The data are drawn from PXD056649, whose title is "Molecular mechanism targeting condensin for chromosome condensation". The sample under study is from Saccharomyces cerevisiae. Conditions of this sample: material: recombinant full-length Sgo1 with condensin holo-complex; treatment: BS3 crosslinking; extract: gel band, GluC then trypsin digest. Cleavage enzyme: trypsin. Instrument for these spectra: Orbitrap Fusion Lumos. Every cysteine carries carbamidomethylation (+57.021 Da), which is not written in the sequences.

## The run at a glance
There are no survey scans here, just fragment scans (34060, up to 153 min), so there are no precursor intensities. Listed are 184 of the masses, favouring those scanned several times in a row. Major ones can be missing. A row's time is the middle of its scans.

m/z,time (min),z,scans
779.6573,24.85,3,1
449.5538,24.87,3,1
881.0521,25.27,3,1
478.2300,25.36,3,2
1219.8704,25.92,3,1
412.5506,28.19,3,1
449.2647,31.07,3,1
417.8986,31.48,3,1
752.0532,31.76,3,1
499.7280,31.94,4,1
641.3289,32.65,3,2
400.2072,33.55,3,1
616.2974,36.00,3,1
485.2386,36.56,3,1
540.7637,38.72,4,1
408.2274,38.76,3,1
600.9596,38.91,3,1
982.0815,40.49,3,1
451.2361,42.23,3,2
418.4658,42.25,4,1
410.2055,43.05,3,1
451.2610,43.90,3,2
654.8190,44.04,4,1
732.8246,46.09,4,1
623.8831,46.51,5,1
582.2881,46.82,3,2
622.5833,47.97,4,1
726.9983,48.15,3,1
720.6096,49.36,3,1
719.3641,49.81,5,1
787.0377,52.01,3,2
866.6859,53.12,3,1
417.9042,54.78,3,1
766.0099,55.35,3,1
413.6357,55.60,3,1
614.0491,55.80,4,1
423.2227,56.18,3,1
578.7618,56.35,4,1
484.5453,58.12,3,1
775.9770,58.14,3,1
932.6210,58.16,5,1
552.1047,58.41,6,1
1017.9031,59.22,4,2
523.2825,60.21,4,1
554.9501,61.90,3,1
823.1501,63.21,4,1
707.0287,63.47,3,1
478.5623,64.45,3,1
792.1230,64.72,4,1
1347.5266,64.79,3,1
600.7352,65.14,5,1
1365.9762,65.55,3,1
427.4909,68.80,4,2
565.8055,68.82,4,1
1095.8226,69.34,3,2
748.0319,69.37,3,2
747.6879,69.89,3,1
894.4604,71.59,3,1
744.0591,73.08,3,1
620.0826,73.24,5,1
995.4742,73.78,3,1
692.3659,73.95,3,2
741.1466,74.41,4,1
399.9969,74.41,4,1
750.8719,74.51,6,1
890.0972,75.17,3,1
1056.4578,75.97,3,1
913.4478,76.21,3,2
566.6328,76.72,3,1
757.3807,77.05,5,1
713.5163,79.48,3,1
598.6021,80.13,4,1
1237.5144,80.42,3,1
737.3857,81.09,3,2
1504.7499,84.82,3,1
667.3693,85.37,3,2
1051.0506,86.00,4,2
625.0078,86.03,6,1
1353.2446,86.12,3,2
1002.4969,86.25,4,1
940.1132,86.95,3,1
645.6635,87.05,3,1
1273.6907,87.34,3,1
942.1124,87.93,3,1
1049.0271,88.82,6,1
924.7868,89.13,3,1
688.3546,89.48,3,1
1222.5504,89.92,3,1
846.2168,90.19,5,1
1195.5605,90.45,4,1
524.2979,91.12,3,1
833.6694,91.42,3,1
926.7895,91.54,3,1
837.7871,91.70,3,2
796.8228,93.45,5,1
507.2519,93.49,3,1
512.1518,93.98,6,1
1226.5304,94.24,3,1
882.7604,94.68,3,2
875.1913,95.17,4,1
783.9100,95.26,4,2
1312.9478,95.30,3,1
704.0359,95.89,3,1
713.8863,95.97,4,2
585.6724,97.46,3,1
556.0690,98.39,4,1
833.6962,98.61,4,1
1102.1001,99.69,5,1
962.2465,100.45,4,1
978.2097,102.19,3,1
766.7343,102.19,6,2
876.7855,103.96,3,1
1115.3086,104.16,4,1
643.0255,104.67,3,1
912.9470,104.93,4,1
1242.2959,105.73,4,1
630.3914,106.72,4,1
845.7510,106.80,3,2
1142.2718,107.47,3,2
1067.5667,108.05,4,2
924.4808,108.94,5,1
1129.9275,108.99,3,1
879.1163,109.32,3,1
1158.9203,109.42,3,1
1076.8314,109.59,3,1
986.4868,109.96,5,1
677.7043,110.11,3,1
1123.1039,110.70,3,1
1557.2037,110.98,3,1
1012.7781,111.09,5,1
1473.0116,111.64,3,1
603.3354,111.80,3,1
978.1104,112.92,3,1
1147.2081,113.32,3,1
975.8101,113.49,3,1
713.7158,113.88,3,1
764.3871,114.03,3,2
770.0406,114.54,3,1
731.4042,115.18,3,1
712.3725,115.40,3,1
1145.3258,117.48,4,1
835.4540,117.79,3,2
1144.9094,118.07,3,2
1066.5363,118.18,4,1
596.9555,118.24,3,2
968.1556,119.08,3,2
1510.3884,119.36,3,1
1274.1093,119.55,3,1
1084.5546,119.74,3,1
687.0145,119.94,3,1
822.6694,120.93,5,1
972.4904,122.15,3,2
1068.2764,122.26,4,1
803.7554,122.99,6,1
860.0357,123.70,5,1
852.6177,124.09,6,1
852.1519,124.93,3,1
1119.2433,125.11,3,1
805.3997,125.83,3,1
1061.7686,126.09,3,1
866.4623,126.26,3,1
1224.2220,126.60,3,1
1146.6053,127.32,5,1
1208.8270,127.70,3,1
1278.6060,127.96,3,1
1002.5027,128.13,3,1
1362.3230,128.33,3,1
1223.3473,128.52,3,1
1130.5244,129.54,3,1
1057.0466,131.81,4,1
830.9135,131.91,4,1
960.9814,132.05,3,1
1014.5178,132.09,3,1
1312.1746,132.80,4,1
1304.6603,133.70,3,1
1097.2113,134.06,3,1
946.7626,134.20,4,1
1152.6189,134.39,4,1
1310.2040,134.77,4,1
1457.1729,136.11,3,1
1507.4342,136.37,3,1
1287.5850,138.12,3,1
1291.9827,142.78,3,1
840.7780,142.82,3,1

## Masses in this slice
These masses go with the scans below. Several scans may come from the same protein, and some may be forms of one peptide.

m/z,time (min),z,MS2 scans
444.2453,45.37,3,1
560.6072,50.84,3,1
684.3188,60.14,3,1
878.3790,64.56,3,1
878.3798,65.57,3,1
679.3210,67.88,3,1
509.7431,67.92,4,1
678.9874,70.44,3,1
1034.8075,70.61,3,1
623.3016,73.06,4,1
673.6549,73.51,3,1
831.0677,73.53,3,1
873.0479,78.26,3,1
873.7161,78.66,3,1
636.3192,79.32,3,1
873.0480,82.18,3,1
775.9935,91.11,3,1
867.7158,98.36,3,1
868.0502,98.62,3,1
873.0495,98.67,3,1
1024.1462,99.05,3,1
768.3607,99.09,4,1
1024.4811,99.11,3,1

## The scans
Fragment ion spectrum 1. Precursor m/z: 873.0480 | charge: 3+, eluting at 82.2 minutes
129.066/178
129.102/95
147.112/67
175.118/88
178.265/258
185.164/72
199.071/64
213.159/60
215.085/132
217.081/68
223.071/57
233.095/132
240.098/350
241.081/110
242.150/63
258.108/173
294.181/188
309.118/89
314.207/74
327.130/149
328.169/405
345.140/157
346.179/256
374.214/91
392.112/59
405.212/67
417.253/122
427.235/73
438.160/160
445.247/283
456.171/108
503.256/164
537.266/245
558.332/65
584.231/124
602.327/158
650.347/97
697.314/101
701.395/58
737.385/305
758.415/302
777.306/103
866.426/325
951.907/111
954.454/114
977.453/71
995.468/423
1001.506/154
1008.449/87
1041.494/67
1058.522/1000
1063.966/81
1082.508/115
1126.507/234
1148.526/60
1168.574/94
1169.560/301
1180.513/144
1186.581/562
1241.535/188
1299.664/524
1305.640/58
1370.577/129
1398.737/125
Assigned peaks: [(147.112, "y1 +K"), (294.181, "y2 +F"), (537.266, "y4 +NE"), (650.347, "y5 +I"), (737.385, "y6 +S"), (866.426, "y7 +E"), (995.468, "y8 +E"), (1126.507, "y9 +M"), (1241.535, "y10 +D"), (1370.577, "y11 +E"), (951.907, "y15(2+)"), (1008.449, "y16(2+) +L"), (1180.513, "y19(2+) +SEQ"), (258.108, "b2 +EQ"), (345.140, "b3 +S"), (129.102, "y1-H2O"), (405.212, "y3-H2O"), (977.453, "y8-H2O"), (1063.966, "y17-NH3(2+)"), (240.098, "b2-H2O"), (241.081, "b2-NH3"), (327.130, "b3-H2O"), (456.171, "b4-H2O"), (584.231, "b5-H2O"), (697.314, "b6-H2O"), (954.454, "b8-H2O"), (1082.508, "b9-H2O"), (392.112, "internal-M[+15.9949]ED")]
Assignment: EQSEQLKEQM[+15.9949]EDMEESINEFK
Certainty: 99%

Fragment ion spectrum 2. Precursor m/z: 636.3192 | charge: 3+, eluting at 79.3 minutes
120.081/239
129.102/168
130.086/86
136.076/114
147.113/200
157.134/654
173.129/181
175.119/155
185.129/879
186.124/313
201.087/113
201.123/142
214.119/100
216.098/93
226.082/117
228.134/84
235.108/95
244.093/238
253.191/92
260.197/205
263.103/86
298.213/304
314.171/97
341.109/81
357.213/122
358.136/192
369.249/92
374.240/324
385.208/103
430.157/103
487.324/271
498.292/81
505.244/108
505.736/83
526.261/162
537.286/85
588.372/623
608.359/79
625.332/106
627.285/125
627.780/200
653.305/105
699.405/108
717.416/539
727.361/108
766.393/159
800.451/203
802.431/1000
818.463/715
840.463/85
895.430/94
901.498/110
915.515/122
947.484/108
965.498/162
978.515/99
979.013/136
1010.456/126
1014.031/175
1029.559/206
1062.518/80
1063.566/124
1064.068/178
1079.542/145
Assigned peaks: [(147.113, "y1 +K"), (260.197, "y2 +L"), (374.240, "y3 +N"), (487.324, "y4 +L"), (588.372, "y5 +T"), (717.416, "y6 +E"), (185.129, "b2 +LA"), (298.213, "b3 +L"), (369.249, "b4 +A"), (498.292, "b5 +E"), (727.361, "b7 +ND"), (129.102, "y1-H2O"), (130.086, "y1-NH3"), (357.213, "y3-NH3"), (699.405, "y6-H2O"), (157.134, "a2"), (314.171, "internal-LAE"), (385.208, "internal-ALAE"), (430.157, "internal-AEND")]
Assignment: LALAENDTNMNETLNLK via the M+3 peak
Certainty: 40%
Also possible: LALAENDTN[+0.9840]MNETLNLK via the M+2 peak (25%); LALAENDTNMN[+0.9840]ETLNLK via the M+2 peak (25%)
The 1 Da shift has two readings: isotope or deamidation.

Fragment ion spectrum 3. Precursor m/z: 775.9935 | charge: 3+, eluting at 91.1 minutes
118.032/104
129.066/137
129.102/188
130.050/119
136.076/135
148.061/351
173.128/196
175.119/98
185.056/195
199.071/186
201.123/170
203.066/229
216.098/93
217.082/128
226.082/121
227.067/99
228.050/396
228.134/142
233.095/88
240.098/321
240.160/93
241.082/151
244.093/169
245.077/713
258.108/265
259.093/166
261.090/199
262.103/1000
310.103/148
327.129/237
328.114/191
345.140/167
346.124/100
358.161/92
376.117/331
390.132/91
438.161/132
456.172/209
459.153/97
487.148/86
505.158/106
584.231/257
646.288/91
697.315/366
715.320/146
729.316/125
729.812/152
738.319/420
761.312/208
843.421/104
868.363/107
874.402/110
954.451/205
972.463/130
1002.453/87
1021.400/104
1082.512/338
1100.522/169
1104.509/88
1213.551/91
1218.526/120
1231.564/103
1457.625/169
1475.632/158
Assigned peaks: [(148.061, "y1 +E"), (262.103, "y2 +N"), (258.108, "b2 +EQ"), (345.140, "b3 +S"), (715.320, "b6 +EQL"), (843.421, "b7 +K"), (972.463, "b8 +E"), (1100.522, "b9 +Q"), (1231.564, "b10 +M"), (1475.632, "b12 +ED"), (738.319, "b12(2+)"), (868.363, "b14(2+) +ME"), (130.050, "y1-H2O"), (244.093, "y2-H2O"), (245.077, "y2-NH3"), (358.161, "y3-NH3"), (240.098, "b2-H2O"), (241.082, "b2-NH3"), (327.129, "b3-H2O"), (328.114, "b3-NH3"), (456.172, "b4-H2O"), (584.231, "b5-H2O"), (697.315, "b6-H2O"), (954.451, "b8-H2O"), (1082.512, "b9-H2O"), (1213.551, "b10-H2O"), (1457.625, "b12-H2O"), (729.316, "b12-H2O(2+)"), (729.812, "b12-NH3(2+)"), (173.128, "internal-SI-CO"), (199.071, "internal-SE-H2O"), (201.123, "internal-SI"), (216.098, "internal-QS"), (217.082, "internal-SE"), (228.134, "internal-IN"), (233.095, "internal-ME-CO"), (259.093, "internal-EE"), (261.090, "internal-ME"), (346.124, "internal-EES"), (376.117, "internal-MED"), (390.132, "internal-MEE"), (505.158, "internal-EDME")]
Assignment: EQSEQLKEQMEDMEESINE
Certainty: 99%

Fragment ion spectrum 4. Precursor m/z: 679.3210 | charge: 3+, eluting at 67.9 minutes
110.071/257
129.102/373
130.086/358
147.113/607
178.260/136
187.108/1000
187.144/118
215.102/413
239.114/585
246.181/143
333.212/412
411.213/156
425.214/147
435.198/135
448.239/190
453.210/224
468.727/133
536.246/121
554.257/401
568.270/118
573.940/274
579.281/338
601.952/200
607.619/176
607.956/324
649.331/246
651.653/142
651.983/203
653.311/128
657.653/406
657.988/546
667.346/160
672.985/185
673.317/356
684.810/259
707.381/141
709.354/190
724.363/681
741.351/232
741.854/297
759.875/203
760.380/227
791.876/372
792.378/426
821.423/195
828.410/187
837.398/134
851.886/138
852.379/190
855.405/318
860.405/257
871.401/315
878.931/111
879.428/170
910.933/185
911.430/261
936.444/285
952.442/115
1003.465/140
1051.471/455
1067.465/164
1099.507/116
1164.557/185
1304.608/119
Assigned peaks: [(147.113, "y1 +K"), (246.181, "y2 +V"), (333.212, "y3 +S"), (448.239, "y4 +D"), (579.281, "y5 +M"), (707.381, "y6 +K"), (821.423, "y7 +N"), (411.213, "y7(2+)"), (936.444, "y8 +D"), (468.727, "y8(2+)"), (1051.471, "y9 +D"), (1164.557, "y10 +L"), (684.810, "y12(2+) +GM[+15.9949]"), (741.351, "y13(2+) +L"), (791.876, "y14(2+) +T"), (860.405, "y15(2+) +H"), (573.940, "y15(3+)"), (910.933, "y16(2+) +T"), (607.619, "y16(3+)"), (215.102, "b2 +DV"), (453.210, "b4 +TH"), (554.257, "b5 +T"), (667.346, "b6 +L"), (724.363, "b7 +G"), (871.401, "b8 +M[+15.9949]"), (1099.507, "b10 +LD"), (129.102, "y1-H2O"), (130.086, "y1-NH3"), (1304.608, "y12-CH4SO"), (709.354, "y13-CH4SO(2+)"), (759.875, "y14-CH4SO(2+)"), (828.410, "y15-CH4SO(2+)"), (878.931, "y16-CH4SO(2+)"), (435.198, "b4-H2O"), (536.246, "b5-H2O"), (649.331, "b6-H2O"), (187.108, "a2"), (425.214, "a4"), (657.653, "precursor-CH4SO(3+)"), (672.985, "precursor-H2O(3+)"), (673.317, "precursor-NH3(3+)"), (239.114, "internal-TH"), (110.071, "immonium H"), (607.956, "y16(3+) 13C"), (657.988, "precursor-CH4SO(3+) 13C"), (741.854, "y13(2+) 13C"), (760.380, "y14-CH4SO(2+) 13C"), (792.378, "y14(2+) 13C"), (879.428, "y16-CH4SO(2+) 13C"), (911.430, "y16(2+) 13C")]
Assignment: DVTHTLGM[+15.9949]LDDNKMDSVK via the M+1 peak
Certainty: 99%

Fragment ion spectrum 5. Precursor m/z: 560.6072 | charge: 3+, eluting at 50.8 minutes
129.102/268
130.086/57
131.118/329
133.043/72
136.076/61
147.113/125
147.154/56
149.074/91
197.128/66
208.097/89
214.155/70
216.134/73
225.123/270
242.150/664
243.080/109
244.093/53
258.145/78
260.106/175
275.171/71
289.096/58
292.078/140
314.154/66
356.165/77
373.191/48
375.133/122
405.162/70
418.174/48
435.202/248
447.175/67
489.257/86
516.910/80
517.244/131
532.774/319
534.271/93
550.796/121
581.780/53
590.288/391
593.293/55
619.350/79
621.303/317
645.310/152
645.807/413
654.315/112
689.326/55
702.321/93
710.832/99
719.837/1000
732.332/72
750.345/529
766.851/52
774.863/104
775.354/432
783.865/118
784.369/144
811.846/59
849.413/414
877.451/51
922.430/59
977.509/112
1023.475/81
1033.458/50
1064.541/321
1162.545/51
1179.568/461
Assigned peaks: [(147.113, "y1 +K"), (275.171, "y2 +Q"), (435.202, "y3 +C"), (534.271, "y4 +V"), (621.303, "y5 +S"), (750.345, "y6 +E"), (849.413, "y7 +V"), (977.509, "y8 +K"), (489.257, "y8(2+)"), (1064.541, "y9 +S"), (532.774, "y9(2+)"), (1179.568, "y10 +N[+0.9840]"), (590.288, "y10(2+)"), (654.315, "y11(2+) +Q"), (719.837, "y12(2+) +M"), (783.865, "y13(2+) +Q"), (242.150, "b2 +LQ"), (373.191, "b3 +M"), (129.102, "y1-H2O"), (130.086, "y1-NH3"), (258.145, "y2-NH3"), (418.174, "y3-NH3"), (517.244, "y4-NH3"), (732.332, "y6-H2O"), (1162.545, "y10-NH3"), (581.780, "y10-NH3(2+)"), (645.310, "y11-H2O(2+)"), (645.807, "y11-NH3(2+)"), (710.832, "y12-H2O(2+)"), (774.863, "y13-H2O(2+)"), (775.354, "y13-NH3(2+)"), (225.123, "b2-NH3"), (356.165, "b3-NH3"), (214.155, "a2"), (216.134, "internal-SK"), (244.093, "internal-QN[+0.9840]"), (260.106, "internal-QM"), (289.096, "internal-CQ"), (375.133, "internal-MQN[+0.9840]"), (133.043, "immonium C(cam)"), (784.369, "y13(2+) 13C")]
Assignment: LQMQN[+0.9840]SKVESVCQK
Certainty: 99%

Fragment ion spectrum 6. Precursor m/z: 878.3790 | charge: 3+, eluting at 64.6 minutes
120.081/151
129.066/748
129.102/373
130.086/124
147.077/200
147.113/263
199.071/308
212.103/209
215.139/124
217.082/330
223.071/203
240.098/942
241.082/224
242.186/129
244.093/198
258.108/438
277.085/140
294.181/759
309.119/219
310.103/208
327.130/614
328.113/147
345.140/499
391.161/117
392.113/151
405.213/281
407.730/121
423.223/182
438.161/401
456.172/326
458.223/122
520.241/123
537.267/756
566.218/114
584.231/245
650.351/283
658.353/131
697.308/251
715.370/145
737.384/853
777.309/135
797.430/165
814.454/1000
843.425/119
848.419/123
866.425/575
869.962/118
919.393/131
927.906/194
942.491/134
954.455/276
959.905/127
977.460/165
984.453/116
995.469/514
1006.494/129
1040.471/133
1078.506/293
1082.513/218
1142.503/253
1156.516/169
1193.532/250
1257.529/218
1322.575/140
Relative to scan 1, the neutral mass is about 15.99 Da heavier. Recurring here: that scan's b3, y1, y2, y4, y5, y6, y7 and y8. Moved by the same mass, divided by the ion's charge: that scan's y9 to 1142.503, y10 to 1257.529, y15(2+) to 959.905.
Assigned peaks: [(147.113, "y1 +K"), (294.181, "y2 +F"), (423.223, "y3 +E"), (537.267, "y4 +N"), (650.351, "y5 +I"), (737.384, "y6 +S"), (866.425, "y7 +E"), (995.469, "y8 +E"), (1142.503, "y9 +M[+15.9949]"), (1257.529, "y10 +D"), (959.905, "y15(2+)"), (258.108, "b2 +EQ"), (345.140, "b3 +S"), (843.425, "b7"), (129.102, "y1-H2O"), (130.086, "y1-NH3"), (405.213, "y3-H2O"), (520.241, "y4-NH3"), (848.419, "y7-H2O"), (977.460, "y8-H2O"), (1078.506, "y9-CH4SO"), (1193.532, "y10-CH4SO"), (1322.575, "y11-CH4SO"), (927.906, "y15-CH4SO(2+)"), (240.098, "b2-H2O"), (241.082, "b2-NH3"), (327.130, "b3-H2O"), (328.113, "b3-NH3"), (456.172, "b4-H2O"), (584.231, "b5-H2O"), (954.455, "b8-H2O"), (1082.513, "b9-H2O"), (199.071, "internal-SE-H2O"), (217.082, "internal-SE"), (242.186, "internal-LK"), (244.093, "internal-NE"), (277.085, "internal-M[+15.9949]E"), (391.161, "internal-NEF"), (392.113, "internal-M[+15.9949]ED"), (458.223, "internal-SEQL"), (120.081, "immonium F")]
Assignment: EQSEQLKEQM[+15.9949]EDM[+15.9949]EESINEFK
Certainty: 99%

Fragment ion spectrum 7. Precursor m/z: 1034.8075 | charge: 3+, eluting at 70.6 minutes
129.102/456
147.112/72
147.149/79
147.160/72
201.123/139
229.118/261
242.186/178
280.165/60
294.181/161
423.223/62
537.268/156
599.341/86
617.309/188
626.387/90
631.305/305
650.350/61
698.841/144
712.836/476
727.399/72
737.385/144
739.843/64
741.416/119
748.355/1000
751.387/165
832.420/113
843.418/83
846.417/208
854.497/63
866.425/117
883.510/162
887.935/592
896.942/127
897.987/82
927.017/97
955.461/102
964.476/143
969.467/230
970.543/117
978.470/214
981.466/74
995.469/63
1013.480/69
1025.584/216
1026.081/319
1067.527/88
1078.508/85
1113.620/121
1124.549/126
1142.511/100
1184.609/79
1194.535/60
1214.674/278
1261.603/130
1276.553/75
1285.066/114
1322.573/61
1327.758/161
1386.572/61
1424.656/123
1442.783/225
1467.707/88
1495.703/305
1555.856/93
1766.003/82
Compared with scan 6, this peptide measures about 469.29 Da heavier. Shared peaks include that scan's y2, y3, y4, y5, y6, y7, y8 and y9. Moved by the same mass: scan 6's b2 to 727.399 (b6 here).
Assigned peaks: [(147.112, "y1 +K"), (294.181, "y2 +F"), (423.223, "y3 +E"), (537.268, "y4 +N"), (650.350, "y5 +I"), (737.385, "y6 +S"), (866.425, "y7 +E"), (995.469, "y8 +E"), (1142.511, "y9 +M[+15.9949]"), (1386.572, "y11 +ED"), (229.118, "b2 +VE"), (599.341, "b5 +LKE"), (727.399, "b6 +Q"), (1184.609, "b10"), (129.102, "y1-H2O"), (1078.508, "y9-CH4SO"), (1322.573, "y11-CH4SO"), (201.123, "a2"), (1013.480, "precursor-CH4SO(3+)")]
Assignment: VELKEQSEQLKEQM[+15.9949]EDM[+15.9949]EESINEFK
Certainty: 99%

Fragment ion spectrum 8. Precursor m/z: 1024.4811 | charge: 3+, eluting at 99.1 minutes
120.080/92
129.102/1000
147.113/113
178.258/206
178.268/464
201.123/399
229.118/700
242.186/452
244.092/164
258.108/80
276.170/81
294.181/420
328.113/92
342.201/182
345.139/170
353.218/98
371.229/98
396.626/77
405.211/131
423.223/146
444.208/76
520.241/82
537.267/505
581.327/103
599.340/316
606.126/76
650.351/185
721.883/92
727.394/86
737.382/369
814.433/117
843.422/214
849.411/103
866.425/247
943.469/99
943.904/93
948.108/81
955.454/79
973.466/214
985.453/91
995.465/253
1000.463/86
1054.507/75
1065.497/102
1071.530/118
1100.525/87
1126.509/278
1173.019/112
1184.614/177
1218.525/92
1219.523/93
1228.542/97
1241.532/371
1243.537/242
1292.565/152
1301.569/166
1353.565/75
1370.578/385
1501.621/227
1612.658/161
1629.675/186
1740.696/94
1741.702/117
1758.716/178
Assigned peaks: [(147.113, "y1 +K"), (294.181, "y2 +F"), (423.223, "y3 +E"), (537.267, "y4 +N"), (650.351, "y5 +I"), (737.382, "y6 +S"), (866.425, "y7 +E"), (995.465, "y8 +E"), (1126.509, "y9 +M"), (1241.532, "y10 +D"), (1370.578, "y11 +E"), (1501.621, "y12 +M"), (1629.675, "y13 +Q"), (1758.716, "y14 +E"), (943.904, "y15(2+) +K"), (948.108, "y23(3+)"), (229.118, "b2 +VE"), (342.201, "b3 +L"), (599.340, "b5 +KE"), (727.394, "b6 +Q"), (814.433, "b7 +S"), (943.469, "b8 +E"), (1071.530, "b9 +Q"), (1184.614, "b10 +L"), (129.102, "y1-H2O"), (276.170, "y2-H2O"), (405.211, "y3-H2O"), (520.241, "y4-NH3"), (1612.658, "y13-NH3"), (1740.696, "y14-H2O"), (1741.702, "y14-NH3"), (1292.565, "y21-NH3(2+)"), (581.327, "b5-H2O"), (1054.507, "b9-NH3"), (201.123, "a2"), (242.186, "internal-LK"), (244.092, "internal-NE"), (258.108, "internal-EQ"), (345.139, "internal-EQS"), (353.218, "internal-ELK-H2O"), (371.229, "internal-ELK"), (444.208, "internal-ESIN"), (120.080, "immonium F")]
Assignment: VELKEQSEQLKEQMEDMEESINEFK via the M+1 peak
Certainty: 99%

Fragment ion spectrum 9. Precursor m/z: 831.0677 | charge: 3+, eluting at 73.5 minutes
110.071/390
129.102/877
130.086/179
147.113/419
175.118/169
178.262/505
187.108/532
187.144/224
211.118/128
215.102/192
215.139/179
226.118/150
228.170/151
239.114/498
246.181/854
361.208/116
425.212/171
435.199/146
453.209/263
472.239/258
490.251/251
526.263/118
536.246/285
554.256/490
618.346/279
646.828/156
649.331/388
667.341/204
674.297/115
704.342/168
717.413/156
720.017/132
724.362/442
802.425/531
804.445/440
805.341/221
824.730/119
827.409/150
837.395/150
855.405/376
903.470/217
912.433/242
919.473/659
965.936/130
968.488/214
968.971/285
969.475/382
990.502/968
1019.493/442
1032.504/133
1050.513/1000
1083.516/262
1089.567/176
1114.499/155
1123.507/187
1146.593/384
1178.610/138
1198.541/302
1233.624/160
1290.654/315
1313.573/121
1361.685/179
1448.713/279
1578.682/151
Assigned peaks: [(147.113, "y1 +K"), (246.181, "y2 +V"), (361.208, "y3 +D"), (490.251, "y4 +E"), (618.346, "y5 +K"), (717.413, "y6 +V"), (804.445, "y7 +S"), (919.473, "y8 +D"), (1050.513, "y9 +M"), (1178.610, "y10 +K"), (646.828, "y11(2+) +N"), (704.342, "y12(2+) +D"), (912.433, "y16(2+)"), (968.971, "y17(2+) +L"), (1019.493, "y18(2+) +T"), (215.102, "b2 +DV"), (453.209, "b4 +TH"), (554.256, "b5 +T"), (667.341, "b6 +L"), (724.362, "b7 +G"), (855.405, "b8 +M"), (968.488, "b9 +L"), (1083.516, "b10 +D"), (1198.541, "b11 +D"), (129.102, "y1-H2O"), (130.086, "y1-NH3"), (228.170, "y2-H2O"), (472.239, "y4-H2O"), (1032.504, "y9-H2O"), (435.199, "b4-H2O"), (536.246, "b5-H2O"), (649.331, "b6-H2O"), (837.395, "b8-H2O"), (1114.499, "b20-NH3(2+)"), (187.108, "a2"), (425.212, "a4"), (526.263, "a5"), (827.409, "a8"), (824.730, "precursor-H2O(3+)"), (187.144, "internal-TL-CO"), (211.118, "internal-TH-CO"), (215.139, "internal-TL"), (239.114, "internal-TH"), (110.071, "immonium H"), (969.475, "y17(2+) 13C")]
Assignment: DVTHTLGMLDDNKMDSVKEDVK via the M+1 peak
Certainty: 99%

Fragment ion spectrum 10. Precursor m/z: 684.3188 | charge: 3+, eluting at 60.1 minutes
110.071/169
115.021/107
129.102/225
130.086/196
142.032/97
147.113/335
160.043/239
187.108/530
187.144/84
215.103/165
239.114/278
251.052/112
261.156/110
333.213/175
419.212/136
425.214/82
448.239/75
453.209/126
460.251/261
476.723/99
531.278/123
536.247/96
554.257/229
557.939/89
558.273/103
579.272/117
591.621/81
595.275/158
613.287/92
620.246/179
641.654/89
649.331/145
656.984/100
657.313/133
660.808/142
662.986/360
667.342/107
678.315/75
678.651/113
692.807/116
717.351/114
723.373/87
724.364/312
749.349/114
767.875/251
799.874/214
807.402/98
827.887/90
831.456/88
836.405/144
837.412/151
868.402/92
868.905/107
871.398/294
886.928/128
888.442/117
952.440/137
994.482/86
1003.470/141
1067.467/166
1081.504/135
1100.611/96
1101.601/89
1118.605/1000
Assigned peaks: [(147.113, "y1 +K"), (333.213, "y3 +SV"), (448.239, "y4 +D"), (595.275, "y5 +M[+15.9949]"), (723.373, "y6 +K"), (837.412, "y7 +N"), (419.212, "y7(2+)"), (952.440, "y8 +D"), (476.723, "y8(2+)"), (1067.467, "y9 +D"), (692.807, "y12(2+) +GM[+15.9949]L"), (749.349, "y13(2+) +L"), (799.874, "y14(2+) +T"), (868.402, "y15(2+) +H"), (579.272, "y15(3+)"), (215.103, "b2 +DV"), (453.209, "b4 +TH"), (554.257, "b5 +T"), (667.342, "b6 +L"), (724.364, "b7 +G"), (871.398, "b8 +M[+15.9949]"), (129.102, "y1-H2O"), (130.086, "y1-NH3"), (531.278, "y5-CH4SO"), (888.442, "y8-CH4SO"), (1003.470, "y9-CH4SO"), (660.808, "y12-CH4SO(2+)"), (717.351, "y13-CH4SO(2+)"), (767.875, "y14-CH4SO(2+)"), (836.405, "y15-CH4SO(2+)"), (536.247, "b5-H2O"), (649.331, "b6-H2O"), (807.402, "b8-CH4SO"), (1081.504, "b10-H2O"), (187.108, "a2"), (425.214, "a4"), (662.986, "precursor-CH4SO(3+)"), (678.315, "precursor-H2O(3+)"), (239.114, "internal-TH"), (110.071, "immonium H"), (678.651, "precursor-H2O(3+) 13C"), (868.905, "y15(2+) 13C")]
Assignment: DVTHTLGM[+15.9949]LDDNKM[+15.9949]DSVK
Certainty: 99%

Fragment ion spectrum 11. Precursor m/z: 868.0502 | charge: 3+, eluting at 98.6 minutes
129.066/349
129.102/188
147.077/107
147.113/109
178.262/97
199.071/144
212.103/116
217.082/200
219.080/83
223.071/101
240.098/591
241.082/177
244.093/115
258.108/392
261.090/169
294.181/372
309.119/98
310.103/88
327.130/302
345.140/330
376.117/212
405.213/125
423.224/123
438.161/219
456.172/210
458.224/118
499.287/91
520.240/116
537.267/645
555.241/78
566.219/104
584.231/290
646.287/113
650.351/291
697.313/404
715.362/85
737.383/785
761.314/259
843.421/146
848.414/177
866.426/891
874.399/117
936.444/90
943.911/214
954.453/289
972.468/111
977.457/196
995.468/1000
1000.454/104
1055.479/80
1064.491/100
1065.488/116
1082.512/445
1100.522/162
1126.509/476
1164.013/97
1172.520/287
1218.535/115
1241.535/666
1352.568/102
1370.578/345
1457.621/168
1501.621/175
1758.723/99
Assigned peaks: [(147.113, "y1 +K"), (294.181, "y2 +F"), (423.224, "y3 +E"), (537.267, "y4 +N"), (650.351, "y5 +I"), (737.383, "y6 +S"), (866.426, "y7 +E"), (995.468, "y8 +E"), (1126.509, "y9 +M"), (1241.535, "y10 +D"), (1370.578, "y11 +E"), (1501.621, "y12 +M"), (1758.723, "y14 +EQ"), (943.911, "y15(2+) +K"), (1000.454, "y16(2+) +L"), (1064.491, "y17(2+) +Q"), (1172.520, "y19(2+) +SE"), (258.108, "b2 +EQ"), (345.140, "b3 +S"), (843.421, "b7"), (972.468, "b8 +E"), (1100.522, "b9 +Q"), (129.102, "y1-H2O"), (405.213, "y3-H2O"), (520.240, "y4-NH3"), (848.414, "y7-H2O"), (977.457, "y8-H2O"), (555.241, "y9-NH3(2+)"), (1352.568, "y11-H2O"), (1055.479, "y17-H2O(2+)"), (1164.013, "y19-NH3(2+)"), (240.098, "b2-H2O"), (241.082, "b2-NH3"), (327.130, "b3-H2O"), (456.172, "b4-H2O"), (584.231, "b5-H2O"), (697.313, "b6-H2O"), (954.453, "b8-H2O"), (1082.512, "b9-H2O"), (1457.621, "b12-H2O"), (199.071, "internal-SE-H2O"), (217.082, "internal-SE"), (244.093, "internal-NE"), (261.090, "internal-ME"), (376.117, "internal-MED"), (458.224, "internal-SEQL"), (499.287, "internal-EQLK")]
Assignment: EQSEQLKEQMEDMEESINEFK via the M+1 peak
Certainty: 99%

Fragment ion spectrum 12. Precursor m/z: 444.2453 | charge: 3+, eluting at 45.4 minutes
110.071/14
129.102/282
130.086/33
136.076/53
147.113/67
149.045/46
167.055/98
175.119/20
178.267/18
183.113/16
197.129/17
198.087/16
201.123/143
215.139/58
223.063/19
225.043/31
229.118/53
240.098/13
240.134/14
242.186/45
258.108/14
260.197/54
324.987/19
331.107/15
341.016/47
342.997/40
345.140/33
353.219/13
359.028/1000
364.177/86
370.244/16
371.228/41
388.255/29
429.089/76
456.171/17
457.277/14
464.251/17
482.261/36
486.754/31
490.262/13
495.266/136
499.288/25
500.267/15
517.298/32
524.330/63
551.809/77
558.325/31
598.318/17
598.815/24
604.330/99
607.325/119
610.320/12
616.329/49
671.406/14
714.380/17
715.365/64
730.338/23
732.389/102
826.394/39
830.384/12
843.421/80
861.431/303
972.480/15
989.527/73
Assigned peaks: [(147.113, "y1 +K"), (260.197, "y2 +L"), (388.255, "y3 +Q"), (517.298, "y4 +E"), (604.330, "y5 +S"), (732.389, "y6 +Q"), (861.431, "y7 +E"), (989.527, "y8 +K"), (495.266, "y8(2+)"), (551.809, "y9(2+) +L"), (616.329, "y10(2+) +E"), (229.118, "b2 +VE"), (129.102, "y1-H2O"), (130.086, "y1-NH3"), (242.186, "y2-H2O"), (370.244, "y3-H2O"), (371.228, "y3-NH3"), (499.288, "y4-H2O"), (500.267, "y4-NH3"), (714.380, "y6-H2O"), (715.365, "y6-NH3"), (843.421, "y7-H2O"), (486.754, "y8-NH3(2+)"), (607.325, "y10-H2O(2+)"), (201.123, "a2"), (345.140, "internal-EQS")]
Assignment: VELKEQSEQLK
Certainty: 99%

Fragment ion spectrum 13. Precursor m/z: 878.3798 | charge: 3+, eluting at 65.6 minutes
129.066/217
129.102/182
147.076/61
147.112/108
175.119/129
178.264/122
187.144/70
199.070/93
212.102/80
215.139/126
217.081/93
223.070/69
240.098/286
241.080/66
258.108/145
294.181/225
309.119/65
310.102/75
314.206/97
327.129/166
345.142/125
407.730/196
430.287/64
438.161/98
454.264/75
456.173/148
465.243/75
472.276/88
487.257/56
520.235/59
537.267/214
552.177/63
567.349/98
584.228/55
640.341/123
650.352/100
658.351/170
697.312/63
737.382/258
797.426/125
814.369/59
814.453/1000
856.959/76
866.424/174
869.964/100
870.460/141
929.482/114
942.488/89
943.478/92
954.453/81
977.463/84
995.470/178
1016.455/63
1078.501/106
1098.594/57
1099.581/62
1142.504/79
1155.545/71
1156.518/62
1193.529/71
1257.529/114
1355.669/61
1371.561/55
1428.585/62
The same precursor as scan 6. The peaks in common include scan 6's y2, y4, y5, y6, y7, y8, y9 and y10.
Assigned peaks: [(147.112, "y1 +K"), (294.181, "y2 +F"), (537.267, "y4 +NE"), (650.352, "y5 +I"), (737.382, "y6 +S"), (866.424, "y7 +E"), (995.470, "y8 +E"), (1142.504, "y9 +M[+15.9949]"), (1257.529, "y10 +D"), (1016.455, "y16(2+)"), (258.108, "b2 +EQ"), (345.142, "b3 +S"), (129.102, "y1-H2O"), (520.235, "y4-NH3"), (977.463, "y8-H2O"), (1078.501, "y9-CH4SO"), (1193.529, "y10-CH4SO"), (240.098, "b2-H2O"), (241.080, "b2-NH3"), (327.129, "b3-H2O"), (456.173, "b4-H2O"), (584.228, "b5-H2O"), (697.312, "b6-H2O"), (954.453, "b8-H2O")]
Assignment: EQSEQLKEQM[+15.9949]EDM[+15.9949]EESINEFK
Certainty: 99%

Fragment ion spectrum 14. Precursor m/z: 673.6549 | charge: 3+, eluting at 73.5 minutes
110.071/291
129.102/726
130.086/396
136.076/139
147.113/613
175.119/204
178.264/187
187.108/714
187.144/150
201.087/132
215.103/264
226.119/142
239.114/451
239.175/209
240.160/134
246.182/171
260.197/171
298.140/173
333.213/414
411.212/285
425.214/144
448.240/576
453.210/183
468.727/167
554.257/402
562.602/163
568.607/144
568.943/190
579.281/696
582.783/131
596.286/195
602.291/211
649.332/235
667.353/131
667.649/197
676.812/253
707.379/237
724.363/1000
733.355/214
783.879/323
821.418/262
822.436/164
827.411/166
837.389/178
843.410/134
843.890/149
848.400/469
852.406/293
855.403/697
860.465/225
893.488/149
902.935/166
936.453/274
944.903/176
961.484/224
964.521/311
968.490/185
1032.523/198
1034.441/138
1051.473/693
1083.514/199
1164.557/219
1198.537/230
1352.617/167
Relative to scan 10, the neutral mass is about 31.99 Da lighter. Shared peaks include scan 10's b2, b4, b5, b7, y1, y3 and y4. Shifted by that mass, divided by the ion's charge: that scan's y12(2+) to 676.812, y13(2+) to 733.355, y14(2+) to 783.879, y15(2+) to 852.406, y15(3+) to 568.607.
Assigned peaks: [(147.113, "y1 +K"), (246.182, "y2 +V"), (333.213, "y3 +S"), (448.240, "y4 +D"), (579.281, "y5 +M"), (707.379, "y6 +K"), (821.418, "y7 +N"), (411.212, "y7(2+)"), (936.453, "y8 +D"), (468.727, "y8(2+)"), (1051.473, "y9 +D"), (1164.557, "y10 +L"), (582.783, "y10(2+)"), (1352.617, "y12 +GM"), (676.812, "y12(2+)"), (733.355, "y13(2+) +L"), (783.879, "y14(2+) +T"), (852.406, "y15(2+) +H"), (568.607, "y15(3+)"), (902.935, "y16(2+) +T"), (602.291, "y16(3+)"), (215.103, "b2 +DV"), (453.210, "b4 +TH"), (554.257, "b5 +T"), (724.363, "b7 +LG"), (855.403, "b8 +M"), (968.490, "b9 +L"), (1083.514, "b10 +D"), (1198.537, "b11 +D"), (129.102, "y1-H2O"), (130.086, "y1-NH3"), (1034.441, "y9-NH3"), (843.410, "y15-H2O(2+)"), (298.140, "b3-H2O"), (649.332, "b6-H2O"), (837.389, "b8-H2O"), (187.108, "a2"), (425.214, "a4"), (827.411, "a8"), (667.649, "precursor-H2O(3+)"), (239.114, "internal-TH"), (110.071, "immonium H"), (568.943, "y15(3+) 13C")]
Assignment: DVTHTLGMLDDNKMDSVK
Certainty: 99%

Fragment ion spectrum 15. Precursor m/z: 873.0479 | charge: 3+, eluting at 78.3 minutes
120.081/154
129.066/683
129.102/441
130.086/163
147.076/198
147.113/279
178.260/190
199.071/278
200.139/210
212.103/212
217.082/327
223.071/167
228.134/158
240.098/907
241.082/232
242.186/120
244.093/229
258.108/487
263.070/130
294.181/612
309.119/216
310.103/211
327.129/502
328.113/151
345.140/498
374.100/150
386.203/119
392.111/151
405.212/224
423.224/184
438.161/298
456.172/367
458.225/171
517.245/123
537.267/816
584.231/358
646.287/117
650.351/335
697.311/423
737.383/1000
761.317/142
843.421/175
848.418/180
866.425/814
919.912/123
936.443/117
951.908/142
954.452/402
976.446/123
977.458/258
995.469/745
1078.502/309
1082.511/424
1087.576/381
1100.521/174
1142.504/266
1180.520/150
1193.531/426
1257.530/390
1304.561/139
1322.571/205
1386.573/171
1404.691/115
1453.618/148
The same precursor as scan 1, but 4 min earlier. A modification may sit on another residue here, which would move the fragments between the two sites. The peaks in common include scan 1's y2, y4, y5, y6, y7, y8, y15(2+) and y19(2+).
Assigned peaks: [(147.113, "y1 +K"), (294.181, "y2 +F"), (423.224, "y3 +E"), (537.267, "y4 +N"), (650.351, "y5 +I"), (737.383, "y6 +S"), (866.425, "y7 +E"), (995.469, "y8 +E"), (1142.504, "y9 +M[+15.9949]"), (1257.530, "y10 +D"), (1386.573, "y11 +E"), (951.908, "y15(2+)"), (1180.520, "y19(2+)"), (258.108, "b2 +EQ"), (345.140, "b3 +S"), (843.421, "b7"), (1100.521, "b9 +EQ"), (129.102, "y1-H2O"), (130.086, "y1-NH3"), (405.212, "y3-H2O"), (848.418, "y7-H2O"), (977.458, "y8-H2O"), (1078.502, "y9-CH4SO"), (1193.531, "y10-CH4SO"), (1322.571, "y11-CH4SO"), (1453.618, "y12-CH4SO"), (919.912, "y15-CH4SO(2+)"), (240.098, "b2-H2O"), (241.082, "b2-NH3"), (327.129, "b3-H2O"), (328.113, "b3-NH3"), (456.172, "b4-H2O"), (584.231, "b5-H2O"), (697.311, "b6-H2O"), (954.452, "b8-H2O"), (1082.511, "b9-H2O"), (199.071, "internal-SE-H2O"), (200.139, "internal-IN-CO"), (217.082, "internal-SE"), (228.134, "internal-IN"), (242.186, "internal-LK"), (244.093, "internal-NE"), (263.070, "internal-DM[+15.9949]"), (374.100, "internal-EDM[+15.9949]-H2O"), (386.203, "internal-KEQ"), (392.111, "internal-EDM[+15.9949]"), (458.225, "internal-SEQL"), (517.245, "internal-KEQM"), (120.081, "immonium F")]
Assignment: EQSEQLKEQMEDM[+15.9949]EESINEFK
Certainty: 99%

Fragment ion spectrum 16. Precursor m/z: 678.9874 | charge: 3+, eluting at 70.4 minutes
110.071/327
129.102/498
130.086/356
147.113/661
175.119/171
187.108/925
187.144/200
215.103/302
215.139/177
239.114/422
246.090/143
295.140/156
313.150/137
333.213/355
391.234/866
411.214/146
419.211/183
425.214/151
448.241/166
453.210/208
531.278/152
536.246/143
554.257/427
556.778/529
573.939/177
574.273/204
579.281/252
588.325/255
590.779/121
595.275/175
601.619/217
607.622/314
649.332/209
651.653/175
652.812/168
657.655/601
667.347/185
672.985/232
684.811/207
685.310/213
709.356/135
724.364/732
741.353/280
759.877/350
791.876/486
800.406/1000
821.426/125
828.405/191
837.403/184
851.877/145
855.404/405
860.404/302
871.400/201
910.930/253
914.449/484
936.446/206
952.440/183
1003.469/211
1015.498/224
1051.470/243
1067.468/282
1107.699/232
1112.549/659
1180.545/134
Relative to scan 10, the neutral mass is about 15.99 Da lighter. Recurring here: scan 10's b7, y1, y3, y4, y5, y7(2+), y8 and y9. Shifted by that mass, divided by the ion's charge: that scan's b8 to 855.404, y12(2+) to 684.811, y13(2+) to 741.353, y14(2+) to 791.876, y15(2+) to 860.404.
Assigned peaks: [(147.113, "y1 +K"), (333.213, "y3 +SV"), (448.241, "y4 +D"), (595.275, "y5 +M[+15.9949]"), (419.211, "y7(2+) +NK"), (952.440, "y8 +D"), (1067.468, "y9 +D"), (1180.545, "y10 +L"), (590.779, "y10(2+)"), (684.811, "y12(2+) +GM"), (741.353, "y13(2+) +L"), (791.876, "y14(2+) +T"), (860.404, "y15(2+) +H"), (573.939, "y15(3+)"), (910.930, "y16(2+) +T"), (607.622, "y16(3+)"), (215.103, "b2 +DV"), (453.210, "b4 +TH"), (554.257, "b5 +T"), (667.347, "b6 +L"), (724.364, "b7 +G"), (855.404, "b8 +M"), (851.877, "b15(2+)"), (129.102, "y1-H2O"), (130.086, "y1-NH3"), (531.278, "y5-CH4SO"), (1003.469, "y9-CH4SO"), (652.812, "y12-CH4SO(2+)"), (709.356, "y13-CH4SO(2+)"), (759.877, "y14-CH4SO(2+)"), (828.405, "y15-CH4SO(2+)"), (536.246, "b5-H2O"), (649.332, "b6-H2O"), (187.108, "a2"), (425.214, "a4"), (657.655, "precursor-CH4SO(3+)"), (672.985, "precursor-H2O(3+)"), (187.144, "internal-TL-CO"), (215.139, "internal-TL"), (239.114, "internal-TH"), (110.071, "immonium H"), (574.273, "y15(3+) 13C"), (685.310, "y12(2+) 13C")]
Assignment: DVTHTLGMLDDNKM[+15.9949]DSVK
Certainty: 95%

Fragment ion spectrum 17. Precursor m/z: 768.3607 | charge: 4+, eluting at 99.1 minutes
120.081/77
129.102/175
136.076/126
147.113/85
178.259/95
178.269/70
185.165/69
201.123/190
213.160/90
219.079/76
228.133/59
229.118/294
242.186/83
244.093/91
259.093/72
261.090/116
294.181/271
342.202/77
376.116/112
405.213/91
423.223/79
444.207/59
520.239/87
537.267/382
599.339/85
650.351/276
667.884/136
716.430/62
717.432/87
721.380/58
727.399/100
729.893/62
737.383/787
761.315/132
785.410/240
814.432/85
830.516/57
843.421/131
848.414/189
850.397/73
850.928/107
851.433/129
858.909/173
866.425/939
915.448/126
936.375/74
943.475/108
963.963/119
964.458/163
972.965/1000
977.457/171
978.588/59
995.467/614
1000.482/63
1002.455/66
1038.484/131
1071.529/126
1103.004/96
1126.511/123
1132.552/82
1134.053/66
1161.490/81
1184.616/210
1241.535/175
Relative to scan 7, the neutral mass is about 31.99 Da lighter. The peaks in common include scan 7's y1, y2, y3, y4, y5, y6, y7 and y8.
Assigned peaks: [(147.113, "y1 +K"), (294.181, "y2 +F"), (423.223, "y3 +E"), (537.267, "y4 +N"), (650.351, "y5 +I"), (737.383, "y6 +S"), (866.425, "y7 +E"), (995.467, "y8 +E"), (1126.511, "y9 +M"), (1241.535, "y10 +D"), (229.118, "b2 +VE"), (342.202, "b3 +L"), (599.339, "b5 +KE"), (727.399, "b6 +Q"), (814.432, "b7 +S"), (943.475, "b8 +E"), (1071.529, "b9 +Q"), (1184.616, "b10 +L"), (721.380, "b12(2+) +KE"), (785.410, "b13(2+) +Q"), (850.928, "b14(2+) +M"), (915.448, "b15(2+) +E"), (972.965, "b16(2+) +D"), (1038.484, "b17(2+) +M"), (1103.004, "b18(2+) +E"), (129.102, "y1-H2O"), (405.213, "y3-H2O"), (520.239, "y4-NH3"), (848.414, "y7-H2O"), (977.457, "y8-H2O"), (963.963, "b16-H2O(2+)"), (964.458, "b16-NH3(2+)"), (201.123, "a2"), (228.133, "internal-IN"), (242.186, "internal-LK"), (244.093, "internal-NE"), (259.093, "internal-EE"), (261.090, "internal-ME"), (376.116, "internal-MED"), (444.207, "internal-ESIN"), (120.081, "immonium F"), (851.433, "b14(2+) 13C")]
Assignment: VELKEQSEQLKEQMEDMEESINEFK
Certainty: 99%

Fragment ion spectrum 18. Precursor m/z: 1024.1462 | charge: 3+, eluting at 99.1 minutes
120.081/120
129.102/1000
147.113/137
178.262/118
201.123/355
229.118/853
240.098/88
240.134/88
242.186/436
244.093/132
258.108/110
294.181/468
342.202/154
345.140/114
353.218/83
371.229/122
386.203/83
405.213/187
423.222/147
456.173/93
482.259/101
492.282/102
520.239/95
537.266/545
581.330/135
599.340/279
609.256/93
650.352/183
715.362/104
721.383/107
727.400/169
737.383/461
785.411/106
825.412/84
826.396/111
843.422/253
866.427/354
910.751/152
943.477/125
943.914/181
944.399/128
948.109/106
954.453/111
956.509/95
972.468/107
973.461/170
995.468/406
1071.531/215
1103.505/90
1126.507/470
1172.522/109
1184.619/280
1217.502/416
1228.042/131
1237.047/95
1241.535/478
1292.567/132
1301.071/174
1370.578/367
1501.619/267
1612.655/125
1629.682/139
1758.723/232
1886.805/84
Same neutral mass as scan 17, at another charge and at about the same time. Recurring here: scan 17's y3, y4, y5, y6, y7, y8, y9 and y10.
Assigned peaks: [(147.113, "y1 +K"), (294.181, "y2 +F"), (423.222, "y3 +E"), (537.266, "y4 +N"), (650.352, "y5 +I"), (737.383, "y6 +S"), (866.427, "y7 +E"), (995.468, "y8 +E"), (1126.507, "y9 +M"), (1241.535, "y10 +D"), (1370.578, "y11 +E"), (1501.619, "y12 +M"), (1629.682, "y13 +Q"), (1758.723, "y14 +E"), (1886.805, "y15 +K"), (943.914, "y15(2+)"), (1172.522, "y19(2+)"), (1301.071, "y21(2+) +EQ"), (948.109, "y23(3+) +LK"), (229.118, "b2 +VE"), (342.202, "b3 +L"), (599.340, "b5 +KE"), (727.400, "b6 +Q"), (943.477, "b8 +SE"), (1071.531, "b9 +Q"), (1184.619, "b10 +L"), (721.383, "b12(2+) +KE"), (785.411, "b13(2+) +Q"), (129.102, "y1-H2O"), (405.213, "y3-H2O"), (520.239, "y4-NH3"), (1612.655, "y13-NH3"), (1228.042, "y20-NH3(2+)"), (1292.567, "y21-NH3(2+)"), (581.330, "b5-H2O"), (201.123, "a2"), (240.098, "internal-EQ-H2O"), (242.186, "internal-LK"), (244.093, "internal-NE"), (258.108, "internal-EQ"), (345.140, "internal-EQS"), (353.218, "internal-ELK-H2O"), (371.229, "internal-ELK"), (386.203, "internal-KEQ"), (120.081, "immonium F")]
Assignment: VELKEQSEQLKEQMEDMEESINEFK
Certainty: 99%

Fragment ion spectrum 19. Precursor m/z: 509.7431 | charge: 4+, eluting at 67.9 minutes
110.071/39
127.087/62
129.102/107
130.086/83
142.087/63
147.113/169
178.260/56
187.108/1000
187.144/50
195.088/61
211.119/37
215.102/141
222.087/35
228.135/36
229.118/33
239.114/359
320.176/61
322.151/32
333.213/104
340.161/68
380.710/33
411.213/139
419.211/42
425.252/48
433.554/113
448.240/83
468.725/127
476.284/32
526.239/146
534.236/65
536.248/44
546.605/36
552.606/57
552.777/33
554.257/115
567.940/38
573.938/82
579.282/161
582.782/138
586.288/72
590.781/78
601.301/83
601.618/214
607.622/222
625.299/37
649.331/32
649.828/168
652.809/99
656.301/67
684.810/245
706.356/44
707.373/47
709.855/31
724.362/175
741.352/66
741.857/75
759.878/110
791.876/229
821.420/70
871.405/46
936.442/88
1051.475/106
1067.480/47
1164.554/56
Assigned peaks: [(147.113, "y1 +K"), (333.213, "y3 +SV"), (448.240, "y4 +D"), (579.282, "y5 +M"), (707.373, "y6 +K"), (821.420, "y7 +N"), (411.213, "y7(2+)"), (936.442, "y8 +D"), (468.725, "y8(2+)"), (1051.475, "y9 +D"), (526.239, "y9(2+)"), (1164.554, "y10 +L"), (582.782, "y10(2+)"), (656.301, "y11(2+) +M[+15.9949]"), (684.810, "y12(2+) +G"), (741.352, "y13(2+) +L"), (791.876, "y14(2+) +T"), (573.938, "y15(3+) +H"), (607.622, "y16(3+) +T"), (215.102, "b2 +DV"), (554.257, "b5 +THT"), (724.362, "b7 +LG"), (871.405, "b8 +M[+15.9949]"), (129.102, "y1-H2O"), (130.086, "y1-NH3"), (652.809, "y12-CH4SO(2+)"), (759.878, "y14-CH4SO(2+)"), (536.248, "b5-H2O"), (649.331, "b6-H2O"), (706.356, "b7-H2O"), (187.108, "a2"), (211.119, "internal-TH-CO"), (229.118, "internal-LD"), (239.114, "internal-TH"), (322.151, "internal-THT-H2O"), (340.161, "internal-THT"), (110.071, "immonium H"), (741.857, "y13(2+) 13C")]
Assignment: DVTHTLGM[+15.9949]LDDNKMDSVK via the M+1 peak
Certainty: 99%

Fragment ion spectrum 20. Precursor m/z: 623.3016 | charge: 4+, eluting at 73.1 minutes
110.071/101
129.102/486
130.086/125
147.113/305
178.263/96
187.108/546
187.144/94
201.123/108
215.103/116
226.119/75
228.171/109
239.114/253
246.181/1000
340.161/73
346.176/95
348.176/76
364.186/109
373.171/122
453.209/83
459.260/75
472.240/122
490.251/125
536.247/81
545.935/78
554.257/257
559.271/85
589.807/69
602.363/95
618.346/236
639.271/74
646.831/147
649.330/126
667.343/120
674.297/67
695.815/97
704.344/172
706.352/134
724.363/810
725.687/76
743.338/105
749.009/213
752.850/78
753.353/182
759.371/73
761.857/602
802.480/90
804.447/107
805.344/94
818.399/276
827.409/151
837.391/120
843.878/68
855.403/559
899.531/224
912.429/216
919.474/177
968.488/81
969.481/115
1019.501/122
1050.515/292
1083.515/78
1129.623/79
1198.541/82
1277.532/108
Relative to scan 14, this peptide measures about 471.23 Da heavier. The peaks in common include scan 14's b5, b7, b8, b9, b10, b11, y1 and y2. Moved by the same mass, divided by the ion's charge: that scan's y3 to 804.447 (y7 here), y4 to 919.474 (y8 here), y5 to 1050.515 (y9 here), y7(2+) to 646.831 (y11(2+) here), y8(2+) to 704.344 (y12(2+) here).
Assigned peaks: [(147.113, "y1 +K"), (246.181, "y2 +V"), (490.251, "y4 +ED"), (618.346, "y5 +K"), (804.447, "y7 +SV"), (919.474, "y8 +D"), (1050.515, "y9 +M"), (589.807, "y10(2+) +K"), (646.831, "y11(2+) +N"), (704.344, "y12(2+) +D"), (761.857, "y13(2+) +D"), (818.399, "y14(2+) +L"), (545.935, "y14(3+)"), (912.429, "y16(2+) +GM"), (1019.501, "y18(2+) +TL"), (725.687, "y19(3+) +H"), (759.371, "y20(3+) +T"), (215.103, "b2 +DV"), (453.209, "b4 +TH"), (554.257, "b5 +T"), (667.343, "b6 +L"), (724.363, "b7 +G"), (855.403, "b8 +M"), (968.488, "b9 +L"), (1083.515, "b10 +D"), (1198.541, "b11 +D"), (843.878, "b15(2+)"), (749.009, "b20(3+)"), (129.102, "y1-H2O"), (130.086, "y1-NH3"), (228.171, "y2-H2O"), (472.240, "y4-H2O"), (752.850, "y13-H2O(2+)"), (536.247, "b5-H2O"), (649.330, "b6-H2O"), (706.352, "b7-H2O"), (837.391, "b8-H2O"), (187.108, "a2"), (827.409, "a8"), (201.123, "internal-VT"), (239.114, "internal-TH"), (340.161, "internal-THT"), (373.171, "internal-KED"), (110.071, "immonium H")]
Assignment: DVTHTLGMLDDNKMDSVKEDVK
Certainty: 99%

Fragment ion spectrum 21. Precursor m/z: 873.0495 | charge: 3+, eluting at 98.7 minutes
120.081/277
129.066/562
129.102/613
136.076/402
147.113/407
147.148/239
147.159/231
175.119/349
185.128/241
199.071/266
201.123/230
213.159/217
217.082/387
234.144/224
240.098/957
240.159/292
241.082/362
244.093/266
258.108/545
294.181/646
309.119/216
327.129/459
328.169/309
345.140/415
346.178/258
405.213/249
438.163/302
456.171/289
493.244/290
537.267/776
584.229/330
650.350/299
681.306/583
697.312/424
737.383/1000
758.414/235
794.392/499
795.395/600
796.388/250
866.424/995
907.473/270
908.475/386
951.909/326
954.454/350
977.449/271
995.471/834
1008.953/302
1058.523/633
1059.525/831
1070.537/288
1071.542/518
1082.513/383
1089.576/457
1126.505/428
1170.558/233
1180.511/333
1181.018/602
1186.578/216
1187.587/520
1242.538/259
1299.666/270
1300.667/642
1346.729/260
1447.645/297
Same precursor as scan 1, but 16 min later. The peaks in common include that scan's y4, y5, y6, y7, y8, y9, y15(2+) and y19(2+).
Assigned peaks: [(147.113, "y1 +K"), (294.181, "y2 +F"), (537.267, "y4 +NE"), (650.350, "y5 +I"), (737.383, "y6 +S"), (866.424, "y7 +E"), (995.471, "y8 +E"), (1126.505, "y9 +M"), (951.909, "y15(2+)"), (1180.511, "y19(2+)"), (258.108, "b2 +EQ"), (345.140, "b3 +S"), (129.102, "y1-H2O"), (405.213, "y3-H2O"), (977.449, "y8-H2O"), (240.098, "b2-H2O"), (241.082, "b2-NH3"), (327.129, "b3-H2O"), (456.171, "b4-H2O"), (584.229, "b5-H2O"), (697.312, "b6-H2O"), (954.454, "b8-H2O"), (1082.513, "b9-H2O"), (199.071, "internal-SE-H2O"), (201.123, "internal-SI"), (217.082, "internal-SE"), (244.093, "internal-NE"), (120.081, "immonium F"), (1181.018, "y19(2+) 13C")]
Assignment: EQSEQLKEQM[+15.9949]EDMEESINEFK
Certainty: 95%

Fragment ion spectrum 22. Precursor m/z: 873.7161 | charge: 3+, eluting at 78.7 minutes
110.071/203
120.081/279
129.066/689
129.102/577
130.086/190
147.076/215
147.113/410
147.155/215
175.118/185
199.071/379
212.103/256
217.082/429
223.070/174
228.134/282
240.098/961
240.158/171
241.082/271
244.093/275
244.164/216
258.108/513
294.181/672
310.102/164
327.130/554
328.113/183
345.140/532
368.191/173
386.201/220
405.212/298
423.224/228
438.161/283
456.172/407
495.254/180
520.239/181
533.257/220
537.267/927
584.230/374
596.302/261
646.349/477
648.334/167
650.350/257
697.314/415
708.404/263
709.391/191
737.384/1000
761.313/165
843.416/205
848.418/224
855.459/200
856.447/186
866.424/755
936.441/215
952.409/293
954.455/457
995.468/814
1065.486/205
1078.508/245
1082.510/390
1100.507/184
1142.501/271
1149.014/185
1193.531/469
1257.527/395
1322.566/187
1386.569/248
Assigned peaks: [(147.113, "y1 +K"), (294.181, "y2 +F"), (423.224, "y3 +E"), (537.267, "y4 +N"), (650.350, "y5 +I"), (737.384, "y6 +S"), (866.424, "y7 +E"), (995.468, "y8 +E"), (1142.501, "y9 +M[+15.9949]"), (1257.527, "y10 +D"), (1386.569, "y11 +E"), (258.108, "b2 +EQ"), (345.140, "b3 +S"), (843.416, "b7"), (129.102, "y1-H2O"), (130.086, "y1-NH3"), (405.212, "y3-H2O"), (520.239, "y4-NH3"), (848.418, "y7-H2O"), (1078.508, "y9-CH4SO"), (1193.531, "y10-CH4SO"), (1322.566, "y11-CH4SO"), (240.098, "b2-H2O"), (241.082, "b2-NH3"), (327.130, "b3-H2O"), (328.113, "b3-NH3"), (456.172, "b4-H2O"), (584.230, "b5-H2O"), (697.314, "b6-H2O"), (954.455, "b8-H2O"), (1082.510, "b9-H2O"), (199.071, "internal-SE-H2O"), (217.082, "internal-SE"), (228.134, "internal-IN"), (244.093, "internal-NE"), (368.191, "internal-KEQ-H2O"), (386.201, "internal-KEQ"), (120.081, "immonium F")]
Assignment: EQSEQLKEQMEDM[+15.9949]EESINEFK via the M+2 peak
Certainty: 99%

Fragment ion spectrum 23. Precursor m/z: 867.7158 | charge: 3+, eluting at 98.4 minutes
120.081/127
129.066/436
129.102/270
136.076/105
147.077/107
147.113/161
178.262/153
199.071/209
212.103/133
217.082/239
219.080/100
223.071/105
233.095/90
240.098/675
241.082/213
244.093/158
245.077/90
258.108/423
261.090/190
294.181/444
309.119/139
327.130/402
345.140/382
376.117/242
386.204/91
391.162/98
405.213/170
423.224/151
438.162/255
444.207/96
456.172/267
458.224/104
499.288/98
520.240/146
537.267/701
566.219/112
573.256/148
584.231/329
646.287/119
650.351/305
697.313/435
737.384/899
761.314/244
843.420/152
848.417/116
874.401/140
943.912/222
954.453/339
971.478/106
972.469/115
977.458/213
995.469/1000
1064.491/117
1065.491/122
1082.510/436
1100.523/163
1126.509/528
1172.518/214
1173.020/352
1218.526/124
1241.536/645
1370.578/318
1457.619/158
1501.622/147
Against scan 15, the neutral mass is about 16.00 Da lighter. Recurring here: scan 15's b9, y1, y2, y3, y4, y5, y6 and y8. Shifted by that mass, divided by the ion's charge: scan 15's y9 to 1126.509, y10 to 1241.536, y11 to 1370.578, y15(2+) to 943.912, y19(2+) to 1172.518.
Assigned peaks: [(147.113, "y1 +K"), (294.181, "y2 +F"), (423.224, "y3 +E"), (537.267, "y4 +N"), (650.351, "y5 +I"), (737.384, "y6 +S"), (995.469, "y8 +EE"), (1126.509, "y9 +M"), (1241.536, "y10 +D"), (1370.578, "y11 +E"), (1501.622, "y12 +M"), (943.912, "y15(2+) +KEQ"), (1064.491, "y17(2+) +QL"), (1172.518, "y19(2+) +SE"), (258.108, "b2 +EQ"), (345.140, "b3 +S"), (843.420, "b7"), (972.469, "b8 +E"), (1100.523, "b9 +Q"), (129.102, "y1-H2O"), (405.213, "y3-H2O"), (520.240, "y4-NH3"), (848.417, "y7-H2O"), (977.458, "y8-H2O"), (240.098, "b2-H2O"), (241.082, "b2-NH3"), (327.130, "b3-H2O"), (456.172, "b4-H2O"), (584.231, "b5-H2O"), (697.313, "b6-H2O"), (954.453, "b8-H2O"), (1082.510, "b9-H2O"), (1457.619, "b12-H2O"), (199.071, "internal-SE-H2O"), (217.082, "internal-SE"), (233.095, "internal-ME-CO"), (244.093, "internal-NE"), (245.077, "internal-ED"), (261.090, "internal-ME"), (376.117, "internal-MED"), (386.204, "internal-KEQ"), (391.162, "internal-NEF"), (444.207, "internal-ESIN"), (458.224, "internal-SEQL"), (499.288, "internal-EQLK"), (120.081, "immonium F"), (1173.020, "y19(2+) 13C")]
Assignment: EQSEQLKEQMEDMEESINEFK
Certainty: 99%

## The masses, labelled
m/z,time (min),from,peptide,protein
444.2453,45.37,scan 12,VELKEQSEQLK,SMC4
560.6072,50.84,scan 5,LQMQN[+0.9840]SKVESVCQK,SMC4
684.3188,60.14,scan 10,DVTHTLGM[+15.9949]LDDNKM[+15.9949]DSVK,SMC4
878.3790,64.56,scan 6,EQSEQLKEQM[+15.9949]EDM[+15.9949]EESINEFK,SMC4
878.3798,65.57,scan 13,EQSEQLKEQM[+15.9949]EDM[+15.9949]EESINEFK,SMC4
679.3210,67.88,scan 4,DVTHTLGM[+15.9949]LDDNKMDSVK via the M+1 peak,SMC4
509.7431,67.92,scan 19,DVTHTLGM[+15.9949]LDDNKMDSVK via the M+1 peak,SMC4
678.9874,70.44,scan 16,DVTHTLGMLDDNKM[+15.9949]DSVK,SMC4
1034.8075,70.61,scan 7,VELKEQSEQLKEQM[+15.9949]EDM[+15.9949]EESINEFK,SMC4
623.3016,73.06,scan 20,DVTHTLGMLDDNKMDSVKEDVK,SMC4
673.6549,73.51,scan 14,DVTHTLGMLDDNKMDSVK,SMC4
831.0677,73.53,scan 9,DVTHTLGMLDDNKMDSVKEDVK via the M+1 peak,SMC4
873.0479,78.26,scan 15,EQSEQLKEQMEDM[+15.9949]EESINEFK,SMC4
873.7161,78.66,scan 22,EQSEQLKEQMEDM[+15.9949]EESINEFK via the M+2 peak,SMC4
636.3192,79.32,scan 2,LALAENDTNMNETLNLK via the M+3 peak (uncertain),SMC4
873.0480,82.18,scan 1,EQSEQLKEQM[+15.9949]EDMEESINEFK,SMC4
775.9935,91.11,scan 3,EQSEQLKEQMEDMEESINE,SMC4
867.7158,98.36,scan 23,EQSEQLKEQMEDMEESINEFK,SMC4
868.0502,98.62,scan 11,EQSEQLKEQMEDMEESINEFK via the M+1 peak,SMC4
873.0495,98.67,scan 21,EQSEQLKEQM[+15.9949]EDMEESINEFK,SMC4
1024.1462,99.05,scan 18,VELKEQSEQLKEQMEDMEESINEFK,SMC4
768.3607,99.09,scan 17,VELKEQSEQLKEQMEDMEESINEFK,SMC4
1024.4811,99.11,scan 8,VELKEQSEQLKEQMEDMEESINEFK via the M+1 peak,SMC4

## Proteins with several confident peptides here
- Scans 1, 2, 3, 4, 5, 6, 7, 8, 9, 10, 11, 12, 13, 14, 15, 16, 17, 18, 19, 20, 21, 22 and 23: 8 peptides of Structural maintenance of chromosomes protein 4 (SMC4, Q12267). These scans cover residues 974-987, 1042-1083 and 1121-1142 of its 1418 residues.